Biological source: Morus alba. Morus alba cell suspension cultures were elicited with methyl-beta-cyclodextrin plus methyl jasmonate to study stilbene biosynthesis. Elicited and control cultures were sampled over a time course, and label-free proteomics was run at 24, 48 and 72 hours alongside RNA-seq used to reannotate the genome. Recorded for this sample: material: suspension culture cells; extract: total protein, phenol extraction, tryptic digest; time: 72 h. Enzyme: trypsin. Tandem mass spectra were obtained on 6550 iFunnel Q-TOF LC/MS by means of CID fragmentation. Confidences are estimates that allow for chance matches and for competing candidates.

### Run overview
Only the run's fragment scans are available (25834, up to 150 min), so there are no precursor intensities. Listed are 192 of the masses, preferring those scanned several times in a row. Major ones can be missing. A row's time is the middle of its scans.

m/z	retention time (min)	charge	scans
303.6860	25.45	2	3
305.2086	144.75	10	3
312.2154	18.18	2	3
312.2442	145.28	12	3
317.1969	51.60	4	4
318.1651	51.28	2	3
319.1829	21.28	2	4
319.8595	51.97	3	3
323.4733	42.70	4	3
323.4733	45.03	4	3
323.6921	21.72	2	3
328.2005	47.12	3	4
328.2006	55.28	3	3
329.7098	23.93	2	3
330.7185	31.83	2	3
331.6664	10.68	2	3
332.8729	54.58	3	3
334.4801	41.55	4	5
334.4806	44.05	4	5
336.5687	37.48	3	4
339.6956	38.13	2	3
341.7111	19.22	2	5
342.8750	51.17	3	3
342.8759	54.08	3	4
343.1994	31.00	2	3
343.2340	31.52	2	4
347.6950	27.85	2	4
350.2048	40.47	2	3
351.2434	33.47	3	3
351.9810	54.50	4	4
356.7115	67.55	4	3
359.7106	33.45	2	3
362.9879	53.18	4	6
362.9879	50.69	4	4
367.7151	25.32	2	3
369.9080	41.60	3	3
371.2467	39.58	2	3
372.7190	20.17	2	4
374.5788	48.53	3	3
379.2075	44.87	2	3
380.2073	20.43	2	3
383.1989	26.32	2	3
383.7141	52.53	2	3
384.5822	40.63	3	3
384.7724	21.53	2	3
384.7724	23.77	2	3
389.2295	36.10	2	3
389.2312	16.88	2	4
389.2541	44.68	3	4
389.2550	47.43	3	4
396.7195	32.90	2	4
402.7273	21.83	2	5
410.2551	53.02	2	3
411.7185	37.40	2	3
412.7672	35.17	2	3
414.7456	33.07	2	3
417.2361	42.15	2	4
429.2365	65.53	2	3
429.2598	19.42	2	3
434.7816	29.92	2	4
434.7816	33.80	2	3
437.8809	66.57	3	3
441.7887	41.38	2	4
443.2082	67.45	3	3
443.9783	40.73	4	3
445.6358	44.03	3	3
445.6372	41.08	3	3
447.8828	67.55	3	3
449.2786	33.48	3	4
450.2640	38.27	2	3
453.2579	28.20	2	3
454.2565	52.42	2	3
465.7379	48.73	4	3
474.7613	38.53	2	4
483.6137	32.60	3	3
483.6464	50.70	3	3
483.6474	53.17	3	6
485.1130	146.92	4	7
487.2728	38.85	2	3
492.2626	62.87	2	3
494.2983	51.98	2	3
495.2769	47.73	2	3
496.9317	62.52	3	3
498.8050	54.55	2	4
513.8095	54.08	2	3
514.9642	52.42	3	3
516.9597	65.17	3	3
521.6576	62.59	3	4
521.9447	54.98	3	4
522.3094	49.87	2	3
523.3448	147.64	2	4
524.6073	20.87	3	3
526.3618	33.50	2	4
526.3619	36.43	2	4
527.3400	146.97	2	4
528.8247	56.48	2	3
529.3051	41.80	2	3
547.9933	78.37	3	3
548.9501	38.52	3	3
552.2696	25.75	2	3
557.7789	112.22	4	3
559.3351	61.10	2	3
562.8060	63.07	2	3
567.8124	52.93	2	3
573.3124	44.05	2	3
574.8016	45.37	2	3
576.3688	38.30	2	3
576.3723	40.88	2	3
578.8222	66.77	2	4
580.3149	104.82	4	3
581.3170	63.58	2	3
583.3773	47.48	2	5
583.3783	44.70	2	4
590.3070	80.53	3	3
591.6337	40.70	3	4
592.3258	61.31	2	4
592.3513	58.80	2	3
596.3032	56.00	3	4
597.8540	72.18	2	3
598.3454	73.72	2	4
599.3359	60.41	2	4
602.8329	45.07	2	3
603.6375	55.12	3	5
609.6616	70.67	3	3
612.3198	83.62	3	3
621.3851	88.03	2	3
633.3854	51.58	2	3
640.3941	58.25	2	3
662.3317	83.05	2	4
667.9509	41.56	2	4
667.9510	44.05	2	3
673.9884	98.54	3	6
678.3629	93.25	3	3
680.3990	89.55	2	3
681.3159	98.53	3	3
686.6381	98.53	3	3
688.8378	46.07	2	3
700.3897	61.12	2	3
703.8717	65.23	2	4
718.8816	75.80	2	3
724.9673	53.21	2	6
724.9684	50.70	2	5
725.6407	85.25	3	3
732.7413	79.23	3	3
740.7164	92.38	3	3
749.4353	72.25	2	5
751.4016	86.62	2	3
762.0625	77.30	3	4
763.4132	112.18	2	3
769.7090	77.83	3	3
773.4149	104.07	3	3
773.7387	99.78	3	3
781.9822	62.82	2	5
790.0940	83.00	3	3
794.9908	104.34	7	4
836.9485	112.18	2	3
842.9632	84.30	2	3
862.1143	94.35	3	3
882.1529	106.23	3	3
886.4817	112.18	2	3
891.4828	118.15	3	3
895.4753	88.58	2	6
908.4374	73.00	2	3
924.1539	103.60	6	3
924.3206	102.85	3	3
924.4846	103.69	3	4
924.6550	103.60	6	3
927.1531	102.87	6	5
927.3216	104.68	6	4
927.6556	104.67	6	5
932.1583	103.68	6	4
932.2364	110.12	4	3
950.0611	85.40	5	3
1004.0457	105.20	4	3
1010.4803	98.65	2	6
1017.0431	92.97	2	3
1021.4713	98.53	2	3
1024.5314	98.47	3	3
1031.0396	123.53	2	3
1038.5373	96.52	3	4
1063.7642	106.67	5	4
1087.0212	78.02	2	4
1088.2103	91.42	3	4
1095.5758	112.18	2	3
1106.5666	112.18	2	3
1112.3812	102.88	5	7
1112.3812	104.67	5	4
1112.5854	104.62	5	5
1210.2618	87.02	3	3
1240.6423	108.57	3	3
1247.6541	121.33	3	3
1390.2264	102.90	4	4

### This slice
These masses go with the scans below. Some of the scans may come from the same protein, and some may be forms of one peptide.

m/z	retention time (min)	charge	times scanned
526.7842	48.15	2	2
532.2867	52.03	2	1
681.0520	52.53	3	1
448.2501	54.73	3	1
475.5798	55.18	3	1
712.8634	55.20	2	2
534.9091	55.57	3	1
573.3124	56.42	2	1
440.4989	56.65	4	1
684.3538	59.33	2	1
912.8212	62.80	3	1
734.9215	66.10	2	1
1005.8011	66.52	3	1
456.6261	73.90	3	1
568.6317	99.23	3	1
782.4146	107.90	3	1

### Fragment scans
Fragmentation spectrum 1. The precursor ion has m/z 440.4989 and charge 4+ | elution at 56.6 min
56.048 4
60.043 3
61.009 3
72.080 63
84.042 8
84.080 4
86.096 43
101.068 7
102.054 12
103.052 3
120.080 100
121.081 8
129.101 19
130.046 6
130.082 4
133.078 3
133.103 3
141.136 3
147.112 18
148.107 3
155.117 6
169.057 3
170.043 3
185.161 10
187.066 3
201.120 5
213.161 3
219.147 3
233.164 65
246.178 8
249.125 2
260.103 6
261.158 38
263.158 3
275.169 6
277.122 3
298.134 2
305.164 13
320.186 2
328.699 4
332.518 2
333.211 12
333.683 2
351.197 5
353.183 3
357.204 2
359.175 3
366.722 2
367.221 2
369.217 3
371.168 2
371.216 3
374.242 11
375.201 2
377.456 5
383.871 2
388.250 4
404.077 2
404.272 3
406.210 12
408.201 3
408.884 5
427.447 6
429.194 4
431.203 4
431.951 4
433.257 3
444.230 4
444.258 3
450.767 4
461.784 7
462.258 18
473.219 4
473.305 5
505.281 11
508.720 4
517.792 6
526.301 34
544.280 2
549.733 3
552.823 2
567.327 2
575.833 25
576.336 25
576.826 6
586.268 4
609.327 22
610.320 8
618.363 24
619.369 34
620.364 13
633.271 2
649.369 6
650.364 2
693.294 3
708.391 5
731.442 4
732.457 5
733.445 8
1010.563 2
Peptide candidates:
1. KIDAARPIGEVFESVK - high, 90%
Source protein: UMP-CMP kinase (L484_023892, W9RFW9, Morus notabilis)
Peaks accounted for: imm. V (72.080), imm. K-17 (84.080), imm. L/I (86.096), imm. E (102.054), imm. F (120.080), y1-18 (129.101), y1 (147.112), y2 (246.178), y5^2+ (305.164), y3 (333.211), b10^3+ (351.197), b9^2+ (461.784), y4 (462.258), b14^3+ (505.281), b10-17^2+ (517.792), b10^2+ (526.301), y10-17^2+ (544.280), b11-17^2+ (567.327), b11^2+ (575.833), b11^2+ 13C (576.336), y5 (609.327), b12^2+ (649.369), y6 (708.391)

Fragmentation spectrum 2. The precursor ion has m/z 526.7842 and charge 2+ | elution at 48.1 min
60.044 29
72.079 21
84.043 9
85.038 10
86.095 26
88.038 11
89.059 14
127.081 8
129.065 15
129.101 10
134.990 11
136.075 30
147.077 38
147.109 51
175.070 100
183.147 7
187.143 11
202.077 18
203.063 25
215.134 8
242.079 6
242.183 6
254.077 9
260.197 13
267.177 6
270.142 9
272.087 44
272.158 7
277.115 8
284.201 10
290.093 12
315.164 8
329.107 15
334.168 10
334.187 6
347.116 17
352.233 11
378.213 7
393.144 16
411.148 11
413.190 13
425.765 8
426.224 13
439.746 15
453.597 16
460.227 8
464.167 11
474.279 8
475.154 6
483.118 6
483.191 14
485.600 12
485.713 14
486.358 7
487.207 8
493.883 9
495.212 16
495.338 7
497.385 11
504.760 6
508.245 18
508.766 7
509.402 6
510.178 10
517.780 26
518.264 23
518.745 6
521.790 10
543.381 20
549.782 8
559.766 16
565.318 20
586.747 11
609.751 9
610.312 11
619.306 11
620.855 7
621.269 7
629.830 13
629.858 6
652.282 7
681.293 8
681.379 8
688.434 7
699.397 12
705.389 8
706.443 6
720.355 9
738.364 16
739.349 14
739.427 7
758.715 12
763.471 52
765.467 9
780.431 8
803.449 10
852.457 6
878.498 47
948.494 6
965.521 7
Peptide candidates:
1. SSDGYGILIK - very high, 99%
Source protein: PLAT domain-containing protein (L484_003952, W9RJ27, Morus notabilis)
Peaks accounted for: a1 (60.044), imm. L/I (86.095), imm. D (88.038), y1-18 (129.101), imm. Y (136.075), a2 (147.077), y1 (147.109), b2 (175.070), y2-18 (242.183), y2 (260.197), b3-18 (272.087), b3 (290.093), b4-18 (329.107), b4 (347.116), y8^2+ (439.746), y4 (486.358), b5 (510.178), precursor-18^2+ (517.780), precursor-17^2+ (518.264), y5 (543.381), y6 (706.443), y7 (763.471), y8 (878.498), y9-17 (948.494), y9 (965.521)

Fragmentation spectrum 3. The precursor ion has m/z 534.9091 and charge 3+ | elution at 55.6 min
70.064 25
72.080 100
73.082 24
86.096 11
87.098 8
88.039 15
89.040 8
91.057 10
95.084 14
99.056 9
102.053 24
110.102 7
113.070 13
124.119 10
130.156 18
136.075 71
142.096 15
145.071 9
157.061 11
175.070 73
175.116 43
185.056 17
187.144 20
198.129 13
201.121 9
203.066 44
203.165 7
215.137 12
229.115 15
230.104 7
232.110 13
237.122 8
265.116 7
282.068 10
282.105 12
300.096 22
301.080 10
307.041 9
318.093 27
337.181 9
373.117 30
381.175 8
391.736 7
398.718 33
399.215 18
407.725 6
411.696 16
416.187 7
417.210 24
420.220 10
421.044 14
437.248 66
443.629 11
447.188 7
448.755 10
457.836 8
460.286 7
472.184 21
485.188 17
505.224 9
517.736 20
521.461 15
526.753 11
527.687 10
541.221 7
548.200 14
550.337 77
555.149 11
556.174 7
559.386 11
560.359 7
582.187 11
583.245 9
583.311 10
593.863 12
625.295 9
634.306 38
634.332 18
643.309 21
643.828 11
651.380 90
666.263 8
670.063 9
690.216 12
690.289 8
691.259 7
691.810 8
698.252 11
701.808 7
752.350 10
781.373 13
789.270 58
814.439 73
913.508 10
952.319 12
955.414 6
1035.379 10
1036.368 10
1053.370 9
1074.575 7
Peptide candidates:
1. DSDPDC(cam)VYTIYVR - very high, 99%
Source protein: PLAT domain-containing protein (L484_003952, W9RJ27, Morus notabilis)
Peaks accounted for: imm. P (70.064), imm. V (72.080), imm. L/I (86.096), a1 (88.039), imm. Y (136.075), a2 (175.070), y1 (175.116), b2-18 (185.056), internal TI-28 (187.144), b2 (203.066), internal TI (215.137), internal YT-28 (237.122), internal YT (265.116), b3 (318.093), internal PDC(cam) (373.117), y6-18^2+ (398.718), y6-17^2+ (399.215), y6^2+ (407.725), y3-17 (420.220), y3 (437.248), y7-17^2+ (448.755), internal PDC(cam)V (472.184), y4 (550.337), y10-18^2+ (634.306), y10^2+ (643.309), y5 (651.380), b6 (690.216), b7 (789.270), y6 (814.439), y7 (913.508), b8 (952.319), b9-18 (1035.379), b9 (1053.370)

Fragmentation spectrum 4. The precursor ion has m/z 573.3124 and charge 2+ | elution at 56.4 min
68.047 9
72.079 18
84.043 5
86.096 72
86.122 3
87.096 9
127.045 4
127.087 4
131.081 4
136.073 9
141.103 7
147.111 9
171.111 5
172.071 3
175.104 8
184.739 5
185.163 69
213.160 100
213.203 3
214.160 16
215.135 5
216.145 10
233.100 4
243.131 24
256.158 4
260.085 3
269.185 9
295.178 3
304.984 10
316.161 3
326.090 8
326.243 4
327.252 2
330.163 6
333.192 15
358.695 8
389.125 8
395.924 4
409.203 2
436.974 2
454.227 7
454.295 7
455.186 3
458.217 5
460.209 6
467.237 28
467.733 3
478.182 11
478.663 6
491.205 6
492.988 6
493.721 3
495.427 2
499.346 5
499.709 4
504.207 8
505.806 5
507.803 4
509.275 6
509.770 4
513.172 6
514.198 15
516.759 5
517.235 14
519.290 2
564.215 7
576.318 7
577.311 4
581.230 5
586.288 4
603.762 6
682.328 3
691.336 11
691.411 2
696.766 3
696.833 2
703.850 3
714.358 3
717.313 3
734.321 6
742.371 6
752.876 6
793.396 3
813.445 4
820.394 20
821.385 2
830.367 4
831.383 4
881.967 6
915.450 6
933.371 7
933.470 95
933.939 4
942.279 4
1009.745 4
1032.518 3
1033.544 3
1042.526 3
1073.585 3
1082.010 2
Peptide candidates:
1. LVLEDGSVWK - very high, 99%
Source protein: Carbamoyl phosphate synthase small chain, chloroplastic (L484_018379, W9QRH7, Morus notabilis)
Peaks accounted for: imm. V (72.079), imm. E-18 (84.043), imm. L/I (86.096), y1 (147.111), a2 (185.163), b2 (213.160), internal DGS (260.085), y2-17 (316.161), b3 (326.243), y2 (333.192), y8^2+ (467.237), y4 (519.290), y5 (576.318), y6 (691.336), b7 (714.358), b8 (813.445), y7 (820.394), y8-18 (915.450), y8 (933.470), y9 (1032.518)

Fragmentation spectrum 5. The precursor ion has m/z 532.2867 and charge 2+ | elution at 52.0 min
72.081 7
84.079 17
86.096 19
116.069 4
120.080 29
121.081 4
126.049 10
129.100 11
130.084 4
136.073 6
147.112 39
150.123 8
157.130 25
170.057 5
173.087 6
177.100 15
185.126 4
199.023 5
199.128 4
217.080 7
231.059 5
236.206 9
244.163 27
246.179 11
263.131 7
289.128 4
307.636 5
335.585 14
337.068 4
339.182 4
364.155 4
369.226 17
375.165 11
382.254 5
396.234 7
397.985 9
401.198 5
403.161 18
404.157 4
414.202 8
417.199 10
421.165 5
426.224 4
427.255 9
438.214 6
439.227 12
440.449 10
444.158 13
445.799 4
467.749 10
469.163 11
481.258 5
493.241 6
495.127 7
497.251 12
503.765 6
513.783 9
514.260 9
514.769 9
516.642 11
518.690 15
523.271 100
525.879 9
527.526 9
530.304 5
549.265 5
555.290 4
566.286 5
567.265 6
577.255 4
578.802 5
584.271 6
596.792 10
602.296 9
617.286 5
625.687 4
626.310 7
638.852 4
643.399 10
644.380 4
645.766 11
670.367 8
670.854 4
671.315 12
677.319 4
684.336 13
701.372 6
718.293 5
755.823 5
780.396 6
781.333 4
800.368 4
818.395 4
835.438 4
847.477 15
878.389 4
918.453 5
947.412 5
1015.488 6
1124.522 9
Peptide candidates:
1. ESGFLHFVK - high, 90%
Source protein: diaminopimelate epimerase (L484_008907, W9REY5, Morus notabilis)
Peaks accounted for: imm. V (72.081), imm. K-17 (84.079), imm. L/I (86.096), imm. F (120.080), y1-18 (129.100), y1-17 (130.084), y1 (147.112), b2 (217.080), y2 (246.179), b4-18 (403.161), b4 (421.165), y8^2+ (467.749), precursor-18^2+ (523.271), y4 (530.304), y5 (643.399), b6 (671.315), b7-18 (800.368), b7 (818.395), y7 (847.477)

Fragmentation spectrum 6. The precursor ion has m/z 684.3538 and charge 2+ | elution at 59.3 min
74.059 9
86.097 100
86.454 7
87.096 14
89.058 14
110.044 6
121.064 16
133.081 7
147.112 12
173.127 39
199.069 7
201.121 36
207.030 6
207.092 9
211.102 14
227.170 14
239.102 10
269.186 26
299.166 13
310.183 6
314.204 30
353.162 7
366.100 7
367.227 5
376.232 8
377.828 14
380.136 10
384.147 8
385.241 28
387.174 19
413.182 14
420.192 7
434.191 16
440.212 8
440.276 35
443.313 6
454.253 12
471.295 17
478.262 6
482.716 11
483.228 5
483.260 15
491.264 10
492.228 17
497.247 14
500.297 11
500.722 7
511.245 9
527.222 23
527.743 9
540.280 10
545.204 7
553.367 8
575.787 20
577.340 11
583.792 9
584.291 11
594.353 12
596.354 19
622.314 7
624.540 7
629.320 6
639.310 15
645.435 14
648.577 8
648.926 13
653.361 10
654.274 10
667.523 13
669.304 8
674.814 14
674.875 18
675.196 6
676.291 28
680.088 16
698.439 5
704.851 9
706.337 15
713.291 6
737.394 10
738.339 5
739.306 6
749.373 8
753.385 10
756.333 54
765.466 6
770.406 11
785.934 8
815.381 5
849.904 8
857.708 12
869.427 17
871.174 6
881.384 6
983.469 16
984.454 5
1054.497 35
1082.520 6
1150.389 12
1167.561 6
Peptide candidates:
1. SLIANLSAANCYK - very high, 99%
Source protein: Adenosine kinase (L484_013051, W9SI26, Morus notabilis)
Peaks accounted for: imm. L/I (86.097), y1 (147.112), a2 (173.127), b2 (201.121), internal IAN (299.166), b3 (314.204), b4-18 (367.227), b4 (385.241), y3 (413.182), y9-18^2+ (483.228), y9^2+ (492.228), y4 (527.222), y10^2+ (527.743), y11-17^2+ (575.787), y11^2+ (584.291), b6-18 (594.353), y6 (669.304), y7-18 (738.339), y7-17 (739.306), y7 (756.333), y8 (869.427), y9 (983.469), y10 (1054.497), y11 (1167.561)

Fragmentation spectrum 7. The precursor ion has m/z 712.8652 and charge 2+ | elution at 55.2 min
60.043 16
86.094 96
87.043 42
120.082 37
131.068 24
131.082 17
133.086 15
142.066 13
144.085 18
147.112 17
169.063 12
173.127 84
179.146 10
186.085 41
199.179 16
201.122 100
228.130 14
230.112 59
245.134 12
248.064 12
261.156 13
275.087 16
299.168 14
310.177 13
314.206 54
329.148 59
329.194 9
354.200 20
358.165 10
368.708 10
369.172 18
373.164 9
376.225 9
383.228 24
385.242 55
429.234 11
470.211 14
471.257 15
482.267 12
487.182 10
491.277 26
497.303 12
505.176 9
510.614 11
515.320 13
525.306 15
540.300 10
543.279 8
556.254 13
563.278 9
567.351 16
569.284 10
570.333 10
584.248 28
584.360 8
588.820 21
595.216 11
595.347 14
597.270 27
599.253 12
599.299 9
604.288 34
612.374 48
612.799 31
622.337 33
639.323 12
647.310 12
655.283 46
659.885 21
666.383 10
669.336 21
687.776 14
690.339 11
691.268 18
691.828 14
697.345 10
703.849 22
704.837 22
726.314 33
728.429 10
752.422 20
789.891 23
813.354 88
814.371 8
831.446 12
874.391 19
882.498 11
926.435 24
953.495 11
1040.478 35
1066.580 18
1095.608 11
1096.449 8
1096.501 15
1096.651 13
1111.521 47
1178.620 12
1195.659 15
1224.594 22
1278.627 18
Compared with scan 6, the neutral mass is about 57.02 Da heavier. Shared peaks include that scan's b2, b3, b4 and y1. Shifted by that mass: scan 6's y3 to 470.211, y4 to 584.248, y6 to 726.314, y7 to 813.354, y8 to 926.435.
Peptide candidates:
1. SLIANLSAANC(cam)YK - very high, 99%
Source protein: Adenosine kinase (L484_013051, W9SI26, Morus notabilis)
Peaks accounted for: a1 (60.043), imm. L/I (86.094), y1 (147.112), a2 (173.127), internal AN (186.085), b2 (201.122), internal SAA (230.112), internal IAN (299.168), y2 (310.177), b3 (314.206), b4 (385.242), y3 (470.211), b5-17 (482.267), y10^2+ (556.254), y4 (584.248), b6-17 (595.347), y11-17^2+ (604.288), b6 (612.374), y11^2+ (612.799), y5 (655.283), y12^2+ (669.336), precursor-18^2+ (703.849), y6 (726.314), b8-18 (752.422), y7 (813.354), y8 (926.435), y9 (1040.478), y10 (1111.521), y11 (1224.594), b12 (1278.627)

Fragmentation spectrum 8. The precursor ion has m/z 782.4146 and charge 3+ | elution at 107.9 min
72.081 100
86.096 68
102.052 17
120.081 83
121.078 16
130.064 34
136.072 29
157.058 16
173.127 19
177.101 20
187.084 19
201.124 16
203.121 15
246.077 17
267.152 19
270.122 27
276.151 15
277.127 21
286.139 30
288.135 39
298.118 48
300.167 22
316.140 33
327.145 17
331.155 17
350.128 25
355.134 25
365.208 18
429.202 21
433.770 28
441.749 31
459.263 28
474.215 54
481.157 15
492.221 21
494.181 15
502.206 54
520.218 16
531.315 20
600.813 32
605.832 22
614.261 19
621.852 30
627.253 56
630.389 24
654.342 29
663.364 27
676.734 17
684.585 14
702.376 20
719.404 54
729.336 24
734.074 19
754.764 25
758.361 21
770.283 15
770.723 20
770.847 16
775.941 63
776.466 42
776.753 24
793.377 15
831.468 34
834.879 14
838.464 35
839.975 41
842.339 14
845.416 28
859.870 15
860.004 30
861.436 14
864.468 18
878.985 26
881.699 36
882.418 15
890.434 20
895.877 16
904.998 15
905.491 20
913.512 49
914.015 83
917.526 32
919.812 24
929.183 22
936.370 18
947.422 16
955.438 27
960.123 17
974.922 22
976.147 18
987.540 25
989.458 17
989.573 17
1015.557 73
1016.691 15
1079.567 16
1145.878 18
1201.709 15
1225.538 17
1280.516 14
Peptide candidates:
1. EWGFFQLINHGVSSLVVEGVK - very high, 99%
Source protein: Protein SRG1 (L484_015629, W9QY27, Morus notabilis)
Peaks accounted for: imm. V (72.081), imm. L/I (86.096), imm. F (120.081), internal VEG (286.139), a2 (288.135), b2-18 (298.118), b3-18 (355.134), y9^2+ (459.263), a4 (492.221), b4-18 (502.206), b4 (520.218), y5 (531.315), y12^2+ (605.832), y6 (630.389), y13-17^2+ (654.342), y14^2+ (719.404), b13^2+ (758.361), y15^2+ (775.941), precursor-17^3+ (776.753), b14-17^2+ (793.377), y16-17^2+ (831.468), y16^2+ (839.975), b7-18 (890.434), y17-17^2+ (904.998), y17^2+ (913.512), y17^2+ 13C (914.015), y9 (917.526), y19^2+ (1015.557)

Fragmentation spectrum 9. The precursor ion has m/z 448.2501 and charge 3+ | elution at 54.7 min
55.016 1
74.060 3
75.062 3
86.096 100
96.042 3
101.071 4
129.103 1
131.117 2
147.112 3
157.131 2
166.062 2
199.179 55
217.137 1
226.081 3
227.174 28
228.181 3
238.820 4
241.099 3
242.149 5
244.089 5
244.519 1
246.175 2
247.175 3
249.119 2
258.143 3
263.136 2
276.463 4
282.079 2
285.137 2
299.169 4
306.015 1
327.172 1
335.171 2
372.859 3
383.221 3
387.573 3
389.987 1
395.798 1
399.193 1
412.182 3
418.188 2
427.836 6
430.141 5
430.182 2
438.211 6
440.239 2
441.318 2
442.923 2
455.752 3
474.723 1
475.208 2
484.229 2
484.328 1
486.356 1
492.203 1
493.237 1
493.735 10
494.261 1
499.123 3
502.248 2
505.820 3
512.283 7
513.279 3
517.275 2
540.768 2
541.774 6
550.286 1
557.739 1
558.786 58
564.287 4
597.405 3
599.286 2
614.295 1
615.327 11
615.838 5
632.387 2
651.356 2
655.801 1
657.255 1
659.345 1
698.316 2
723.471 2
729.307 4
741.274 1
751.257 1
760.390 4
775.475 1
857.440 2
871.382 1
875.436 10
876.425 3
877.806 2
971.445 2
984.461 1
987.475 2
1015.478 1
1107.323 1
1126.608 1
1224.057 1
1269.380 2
Peptide candidates:
1. LLLQDTFHEVK - very high, 99%
Source protein: GBF-interacting protein 1 N-terminal domain-containing protein (L484_004857, W9QMQ8, Morus notabilis)
Peaks accounted for: y1^2+ (74.060), imm. L/I (86.096), imm. Q (101.071), y1-18 (129.103), y1 (147.112), a2 (199.179), b2 (227.174), internal LQ (242.149), y9^3+ (372.859), y7^2+ (438.211), internal QDTF (492.203), y8-18^2+ (493.237), y8-17^2+ (493.735), y4-18 (494.261), y8^2+ (502.248), y4 (512.283), b9-17^2+ (540.768), y9^2+ (558.786), y10^2+ (615.327), y5 (659.345), y6 (760.390), y7 (875.436)

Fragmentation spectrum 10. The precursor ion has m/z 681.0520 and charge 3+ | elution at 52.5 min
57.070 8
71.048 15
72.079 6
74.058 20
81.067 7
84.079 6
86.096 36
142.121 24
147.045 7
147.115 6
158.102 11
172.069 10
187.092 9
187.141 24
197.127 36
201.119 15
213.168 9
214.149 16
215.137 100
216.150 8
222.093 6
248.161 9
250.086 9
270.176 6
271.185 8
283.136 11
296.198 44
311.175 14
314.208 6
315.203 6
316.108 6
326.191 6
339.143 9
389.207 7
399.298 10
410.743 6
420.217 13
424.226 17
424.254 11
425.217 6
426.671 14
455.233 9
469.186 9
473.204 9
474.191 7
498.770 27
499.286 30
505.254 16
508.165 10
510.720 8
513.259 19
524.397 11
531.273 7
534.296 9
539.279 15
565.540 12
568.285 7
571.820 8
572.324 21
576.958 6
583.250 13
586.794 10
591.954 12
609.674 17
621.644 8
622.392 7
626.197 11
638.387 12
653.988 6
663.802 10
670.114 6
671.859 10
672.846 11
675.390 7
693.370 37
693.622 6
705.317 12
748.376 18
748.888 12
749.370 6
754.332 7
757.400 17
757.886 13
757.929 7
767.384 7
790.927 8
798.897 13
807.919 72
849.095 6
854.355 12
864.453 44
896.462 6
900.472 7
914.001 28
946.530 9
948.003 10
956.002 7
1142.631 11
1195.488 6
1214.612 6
Peptide candidates:
1. ITVITQGADPVVVAEDGKTK - high, 90%
Source protein: Adenosine kinase (L484_013051, W9SI26, Morus notabilis)
Peaks accounted for: imm. V (72.079), imm. L/I (86.096), y1 (147.115), a2 (187.141), b2-18 (197.127), b2 (215.137), y2 (248.161), b3-18 (296.198), b3 (314.208), y8^2+ (424.226), y5-17 (531.273), y11^2+ (571.820), b6-18 (638.387), y14^2+ (693.370), y7 (748.376), y15-17^2+ (748.888), y15^2+ (757.400), y16^2+ (807.919), y17^2+ (864.453), y18^2+ (914.001), y9 (946.530), b19^2+ (948.003), y19-17^2+ (956.002), y11 (1142.631)

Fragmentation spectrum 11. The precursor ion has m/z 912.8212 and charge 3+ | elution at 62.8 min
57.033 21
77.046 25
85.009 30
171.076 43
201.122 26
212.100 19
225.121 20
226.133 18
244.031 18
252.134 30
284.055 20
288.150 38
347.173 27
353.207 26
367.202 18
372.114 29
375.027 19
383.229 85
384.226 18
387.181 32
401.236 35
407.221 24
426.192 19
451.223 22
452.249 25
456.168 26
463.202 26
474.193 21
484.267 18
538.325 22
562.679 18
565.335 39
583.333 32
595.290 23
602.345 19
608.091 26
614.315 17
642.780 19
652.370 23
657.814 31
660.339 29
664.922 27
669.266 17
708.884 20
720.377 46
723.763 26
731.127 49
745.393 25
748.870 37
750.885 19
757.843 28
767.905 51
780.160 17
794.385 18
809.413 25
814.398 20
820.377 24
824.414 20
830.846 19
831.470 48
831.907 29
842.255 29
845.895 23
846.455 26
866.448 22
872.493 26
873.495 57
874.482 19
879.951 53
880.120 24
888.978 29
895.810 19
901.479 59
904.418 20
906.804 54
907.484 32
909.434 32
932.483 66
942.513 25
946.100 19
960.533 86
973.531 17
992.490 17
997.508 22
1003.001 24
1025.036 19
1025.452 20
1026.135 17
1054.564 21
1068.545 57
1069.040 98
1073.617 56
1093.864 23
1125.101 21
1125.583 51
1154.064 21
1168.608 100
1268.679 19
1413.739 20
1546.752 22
Peptide candidates:
1. VTSISLSGQSNKPNSYLSGTISPSLAK - very high, 99%
Source protein: DNA-damage-repair/toleration protein (L484_012628, W9SHL7, Morus notabilis)
Peaks accounted for: b2 (201.122), b3 (288.150), b4-18 (383.229), b4 (401.236), y6 (602.345), b15^2+ (750.885), y15^2+ (767.905), y9 (873.495), b17-18^2+ (879.951), y17^2+ (888.978), precursor-18^3+ (906.804), b18^2+ (932.483), y10-18 (942.513), y10 (960.533), b20-17^2+ (1003.001), y20^2+ (1025.036), y21^2+ (1068.545), y21^2+ 13C (1069.040), y11 (1073.617), y22^2+ (1125.101), y23^2+ (1168.608), y25^2+ (1268.679), b14 (1413.739)

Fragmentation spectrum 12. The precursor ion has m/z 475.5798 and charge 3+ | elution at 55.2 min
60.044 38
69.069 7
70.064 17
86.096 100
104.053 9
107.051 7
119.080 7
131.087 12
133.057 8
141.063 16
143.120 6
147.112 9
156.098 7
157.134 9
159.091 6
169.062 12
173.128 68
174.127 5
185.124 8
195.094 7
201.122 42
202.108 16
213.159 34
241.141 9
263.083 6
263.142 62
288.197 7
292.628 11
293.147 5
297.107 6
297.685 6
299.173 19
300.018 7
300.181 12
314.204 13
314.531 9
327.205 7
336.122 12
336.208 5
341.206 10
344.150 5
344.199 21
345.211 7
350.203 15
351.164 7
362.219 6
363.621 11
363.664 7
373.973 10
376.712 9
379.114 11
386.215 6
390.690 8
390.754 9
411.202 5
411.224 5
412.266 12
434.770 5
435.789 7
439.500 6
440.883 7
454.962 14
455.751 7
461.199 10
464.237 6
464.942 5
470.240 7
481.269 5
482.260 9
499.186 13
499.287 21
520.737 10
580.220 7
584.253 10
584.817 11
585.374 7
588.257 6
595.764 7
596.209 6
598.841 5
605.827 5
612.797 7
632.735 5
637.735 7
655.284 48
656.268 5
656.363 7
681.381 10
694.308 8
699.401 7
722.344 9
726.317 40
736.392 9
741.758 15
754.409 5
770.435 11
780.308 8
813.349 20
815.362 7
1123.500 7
Same neutral mass as scan 7, in a different charge state and at about the same time. The peaks in common include that scan's b2, b3, y1, y4, y5, y6, y7 and y11^2+.
Peptide candidates:
1. SLIANLSAANC(cam)YK - very high, 99%
Source protein: Adenosine kinase (L484_013051, W9SI26, Morus notabilis)
Peaks accounted for: a1 (60.044), imm. L/I (86.096), y1 (147.112), a2 (173.128), b2 (201.122), y4^2+ (292.628), y2-17 (293.147), b3 (314.204), y6^2+ (363.664), b5-18 (481.269), b5-17 (482.260), b5 (499.287), y9^2+ (520.737), y4 (584.253), y11^2+ (612.797), y5 (655.284), b7-18 (681.381), b7 (699.401), y6 (726.317), b8 (770.435), y7 (813.349)

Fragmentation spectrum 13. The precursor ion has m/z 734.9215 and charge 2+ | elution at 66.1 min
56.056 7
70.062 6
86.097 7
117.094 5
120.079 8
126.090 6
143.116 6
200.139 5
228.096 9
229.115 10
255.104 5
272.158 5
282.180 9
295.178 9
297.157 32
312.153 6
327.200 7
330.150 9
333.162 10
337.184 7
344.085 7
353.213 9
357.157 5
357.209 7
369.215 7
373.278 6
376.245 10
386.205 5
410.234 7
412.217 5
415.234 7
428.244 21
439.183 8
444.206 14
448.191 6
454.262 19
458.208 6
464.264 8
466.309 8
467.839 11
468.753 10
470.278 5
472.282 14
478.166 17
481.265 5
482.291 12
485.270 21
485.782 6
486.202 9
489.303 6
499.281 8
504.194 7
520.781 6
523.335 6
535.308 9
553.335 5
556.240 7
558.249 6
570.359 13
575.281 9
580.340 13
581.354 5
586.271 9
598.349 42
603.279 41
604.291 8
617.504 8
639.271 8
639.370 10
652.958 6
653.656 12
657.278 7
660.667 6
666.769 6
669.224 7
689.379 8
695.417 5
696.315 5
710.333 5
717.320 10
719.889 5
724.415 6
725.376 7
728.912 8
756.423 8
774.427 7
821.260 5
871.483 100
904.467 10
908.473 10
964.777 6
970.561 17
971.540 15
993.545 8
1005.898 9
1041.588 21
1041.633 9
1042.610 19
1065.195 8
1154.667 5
Peptide candidates:
1. LGGSLAVPSVQELAK - high, 90%
Source protein: Protein SRG1 (L484_015629, W9QY27, Morus notabilis)
Peaks accounted for: imm. P (70.062), imm. L/I (86.097), a2 (143.116), a3 (200.139), internal SLA (272.158), b4-18 (297.157), b5-18 (410.234), internal PSVQ (412.217), b5 (428.244), internal SVQE (444.206), b6-18 (481.265), y9^2+ (485.782), b6 (499.281), a7 (570.359), b7-18 (580.340), b7 (598.349), b8 (695.417), y7-18 (756.423), y7 (774.427), y8 (871.483), y9 (970.561), y10 (1041.588), y11 (1154.667)

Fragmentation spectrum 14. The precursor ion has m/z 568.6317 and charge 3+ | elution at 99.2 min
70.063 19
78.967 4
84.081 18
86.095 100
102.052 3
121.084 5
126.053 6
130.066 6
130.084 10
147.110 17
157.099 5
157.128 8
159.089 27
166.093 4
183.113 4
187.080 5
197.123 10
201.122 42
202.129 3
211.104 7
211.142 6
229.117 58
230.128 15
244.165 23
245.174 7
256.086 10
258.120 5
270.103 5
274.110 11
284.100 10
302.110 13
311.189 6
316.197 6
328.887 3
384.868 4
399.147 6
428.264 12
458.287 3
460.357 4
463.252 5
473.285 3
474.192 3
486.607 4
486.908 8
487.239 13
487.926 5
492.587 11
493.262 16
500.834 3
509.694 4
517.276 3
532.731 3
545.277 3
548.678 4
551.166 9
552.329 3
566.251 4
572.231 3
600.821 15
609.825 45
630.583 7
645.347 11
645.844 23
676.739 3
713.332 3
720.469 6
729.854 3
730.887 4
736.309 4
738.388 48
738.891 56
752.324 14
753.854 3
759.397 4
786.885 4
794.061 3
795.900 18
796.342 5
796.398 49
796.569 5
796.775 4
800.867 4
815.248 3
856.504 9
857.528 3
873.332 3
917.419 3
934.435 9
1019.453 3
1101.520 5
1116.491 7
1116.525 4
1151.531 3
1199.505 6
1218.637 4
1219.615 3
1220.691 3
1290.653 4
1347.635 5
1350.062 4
Peptide candidates:
1. LDWADTFHLFTLPK - very high, 99%
Source protein: Protein SRG1 (L484_015629, W9QY27, Morus notabilis)
Peaks accounted for: imm. P (70.063), imm. K-17 (84.081), imm. L/I (86.095), y1-17 (130.084), imm. W (159.089), a2 (201.122), b2-18 (211.104), internal LP (211.142), b2 (229.117), y2 (244.165), y7^2+ (428.264), y10-18^2+ (600.821), y10^2+ (609.825), y11^2+ (645.347), y12^2+ (738.388), y12^2+ 13C (738.891), y13-18^2+ (786.885), y13^2+ (795.900), y10 (1218.637), b11 (1347.635)

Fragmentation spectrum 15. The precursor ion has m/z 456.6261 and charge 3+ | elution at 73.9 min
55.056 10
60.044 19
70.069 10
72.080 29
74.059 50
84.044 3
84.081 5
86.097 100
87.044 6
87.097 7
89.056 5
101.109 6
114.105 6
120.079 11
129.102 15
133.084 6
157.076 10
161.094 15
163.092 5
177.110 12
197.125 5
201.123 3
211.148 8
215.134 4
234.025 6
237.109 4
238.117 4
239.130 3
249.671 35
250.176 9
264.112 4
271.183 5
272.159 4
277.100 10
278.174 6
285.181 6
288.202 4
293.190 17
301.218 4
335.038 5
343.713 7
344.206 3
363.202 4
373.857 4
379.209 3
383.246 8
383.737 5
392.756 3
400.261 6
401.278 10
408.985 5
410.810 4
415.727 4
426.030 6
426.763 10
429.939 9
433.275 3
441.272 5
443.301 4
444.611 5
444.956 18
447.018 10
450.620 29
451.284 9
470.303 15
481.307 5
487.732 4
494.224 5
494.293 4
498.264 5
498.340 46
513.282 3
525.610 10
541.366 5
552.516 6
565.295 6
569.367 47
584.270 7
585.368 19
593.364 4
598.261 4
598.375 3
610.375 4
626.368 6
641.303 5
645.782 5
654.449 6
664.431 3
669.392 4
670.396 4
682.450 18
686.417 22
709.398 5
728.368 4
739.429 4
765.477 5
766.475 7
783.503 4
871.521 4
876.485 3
Peptide candidates:
1. KIDLVITSPLLR - very high, 99%
Source protein: Phosphoglycerate mutase-like protein 1 (L484_025537, W9SDF5, Morus notabilis)
Peaks accounted for: imm. S (60.044), imm. V (72.080), imm. T (74.059), imm. K-17 (84.081), imm. L/I (86.097), y4^2+ (249.671), b5^2+ (285.181), y2 (288.202), y5^2+ (293.190), y6^2+ (343.713), b7-18^2+ (383.246), b7-17^2+ (383.737), y7^2+ (400.261), b8-18^2+ (426.763), y8-17^2+ (441.272), precursor-18^3+ (450.620), b4 (470.303), y4-17 (481.307), y4 (498.340), b5 (569.367), y5 (585.368), b6-18 (664.431), y6-17 (669.392), b6 (682.450), y6 (686.417), b7-18 (765.477), b7-17 (766.475), b7 (783.503)

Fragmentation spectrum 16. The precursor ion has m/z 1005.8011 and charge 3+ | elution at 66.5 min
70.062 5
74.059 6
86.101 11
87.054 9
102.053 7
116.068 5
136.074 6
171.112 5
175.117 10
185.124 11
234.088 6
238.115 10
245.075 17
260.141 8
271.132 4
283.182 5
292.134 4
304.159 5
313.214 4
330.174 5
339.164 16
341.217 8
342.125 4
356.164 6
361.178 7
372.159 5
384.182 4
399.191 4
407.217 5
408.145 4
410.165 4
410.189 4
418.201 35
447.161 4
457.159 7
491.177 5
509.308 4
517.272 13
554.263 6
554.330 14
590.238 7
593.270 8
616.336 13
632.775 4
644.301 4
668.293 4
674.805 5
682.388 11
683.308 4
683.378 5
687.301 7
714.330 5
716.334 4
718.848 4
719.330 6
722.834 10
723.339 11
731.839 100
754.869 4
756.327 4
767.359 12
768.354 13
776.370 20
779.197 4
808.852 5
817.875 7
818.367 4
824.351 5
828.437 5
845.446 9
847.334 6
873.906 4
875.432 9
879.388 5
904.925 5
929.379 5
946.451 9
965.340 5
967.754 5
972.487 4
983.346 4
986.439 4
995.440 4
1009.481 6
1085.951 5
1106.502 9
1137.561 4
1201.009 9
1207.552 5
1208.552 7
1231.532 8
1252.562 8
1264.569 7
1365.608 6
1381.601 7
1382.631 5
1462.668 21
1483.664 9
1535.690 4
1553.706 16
Peptide candidates:
1. LAGVNVQYYEDETAPTGTC(cam)AVC(cam)VVGGER - very high, 99%
Source protein: Adenosine kinase (L484_013051, W9SI26, Morus notabilis)
Peaks accounted for: imm. P (70.062), imm. T (74.059), imm. N (87.054), imm. E (102.053), imm. Y (136.074), internal AV (171.112), y1 (175.117), internal ED (245.075), y2 (304.159), b4 (341.217), y3 (361.178), y4 (418.201), y5 (517.272), b6 (554.330), y6 (616.336), y13-17^2+ (674.805), b7 (682.388), y13^2+ (683.308), y14-18^2+ (722.834), y14-17^2+ (723.339), y14^2+ (731.839), y15^2+ (767.359), y7 (776.370), y16^2+ (817.875), b8-17 (828.437), b8 (845.446), y17-17^2+ (873.906), y8 (875.432), y19-18^2+ (995.440), y20^2+ (1085.951), y10 (1106.502), b10 (1137.561), y11 (1207.552), y11 13C (1208.552), y22^2+ (1231.532), b11 (1252.562), y12 (1264.569), y13 (1365.608), b12 (1381.601), y14 (1462.668), b14-18 (1535.690), b14 (1553.706)

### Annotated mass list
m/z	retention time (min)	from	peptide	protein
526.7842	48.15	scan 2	SSDGYGILIK	PLAT domain-containing protein (W9RJ27)
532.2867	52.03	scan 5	ESGFLHFVK	diaminopimelate epimerase (W9REY5)
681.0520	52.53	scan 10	ITVITQGADPVVVAEDGKTK	Adenosine kinase (W9SI26)
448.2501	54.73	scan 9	LLLQDTFHEVK	GBF-interacting protein 1 N-terminal domain-containing protein (W9QMQ8)
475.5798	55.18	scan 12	SLIANLSAANC(cam)YK	Adenosine kinase (W9SI26)
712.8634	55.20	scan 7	SLIANLSAANC(cam)YK	Adenosine kinase (W9SI26)
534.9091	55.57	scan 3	DSDPDC(cam)VYTIYVR	PLAT domain-containing protein (W9RJ27)
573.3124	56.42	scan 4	LVLEDGSVWK	Carbamoyl phosphate synthase small chain, chloroplastic (W9QRH7)
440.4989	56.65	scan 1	KIDAARPIGEVFESVK	UMP-CMP kinase (W9RFW9)
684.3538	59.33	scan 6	SLIANLSAANCYK	Adenosine kinase (W9SI26)
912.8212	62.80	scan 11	VTSISLSGQSNKPNSYLSGTISPSLAK	DNA-damage-repair/toleration protein (W9SHL7)
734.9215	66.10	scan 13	LGGSLAVPSVQELAK	Protein SRG1 (W9QY27)
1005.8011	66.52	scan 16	LAGVNVQYYEDETAPTGTC(cam)AVC(cam)VVGGER	Adenosine kinase (W9SI26)
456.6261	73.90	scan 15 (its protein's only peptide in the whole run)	KIDLVITSPLLR	Phosphoglycerate mutase-like protein 1 (W9SDF5) (rests on one peptide)
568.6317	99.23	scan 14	LDWADTFHLFTLPK	Protein SRG1 (W9QY27)
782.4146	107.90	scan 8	EWGFFQLINHGVSSLVVEGVK	Protein SRG1 (W9QY27)

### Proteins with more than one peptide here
- Scans 2 and 3: 2 peptides of PLAT domain-containing protein (L484_003952, W9RJ27, Morus notabilis). These scans cover residues 23-35 and 54-63 of its 190 residues.
- Scans 6, 7, 10, 12 and 16: 3 peptides of Adenosine kinase (L484_013051, W9SI26, Morus notabilis). These scans cover residues 102-142 and 257-276 of its 341 residues.
- Scans 8, 13 and 14: 3 peptides of Protein SRG1 (L484_015629, W9QY27, Morus notabilis). These scans cover residues 10-24, 84-104 and 143-156 of its 367 residues.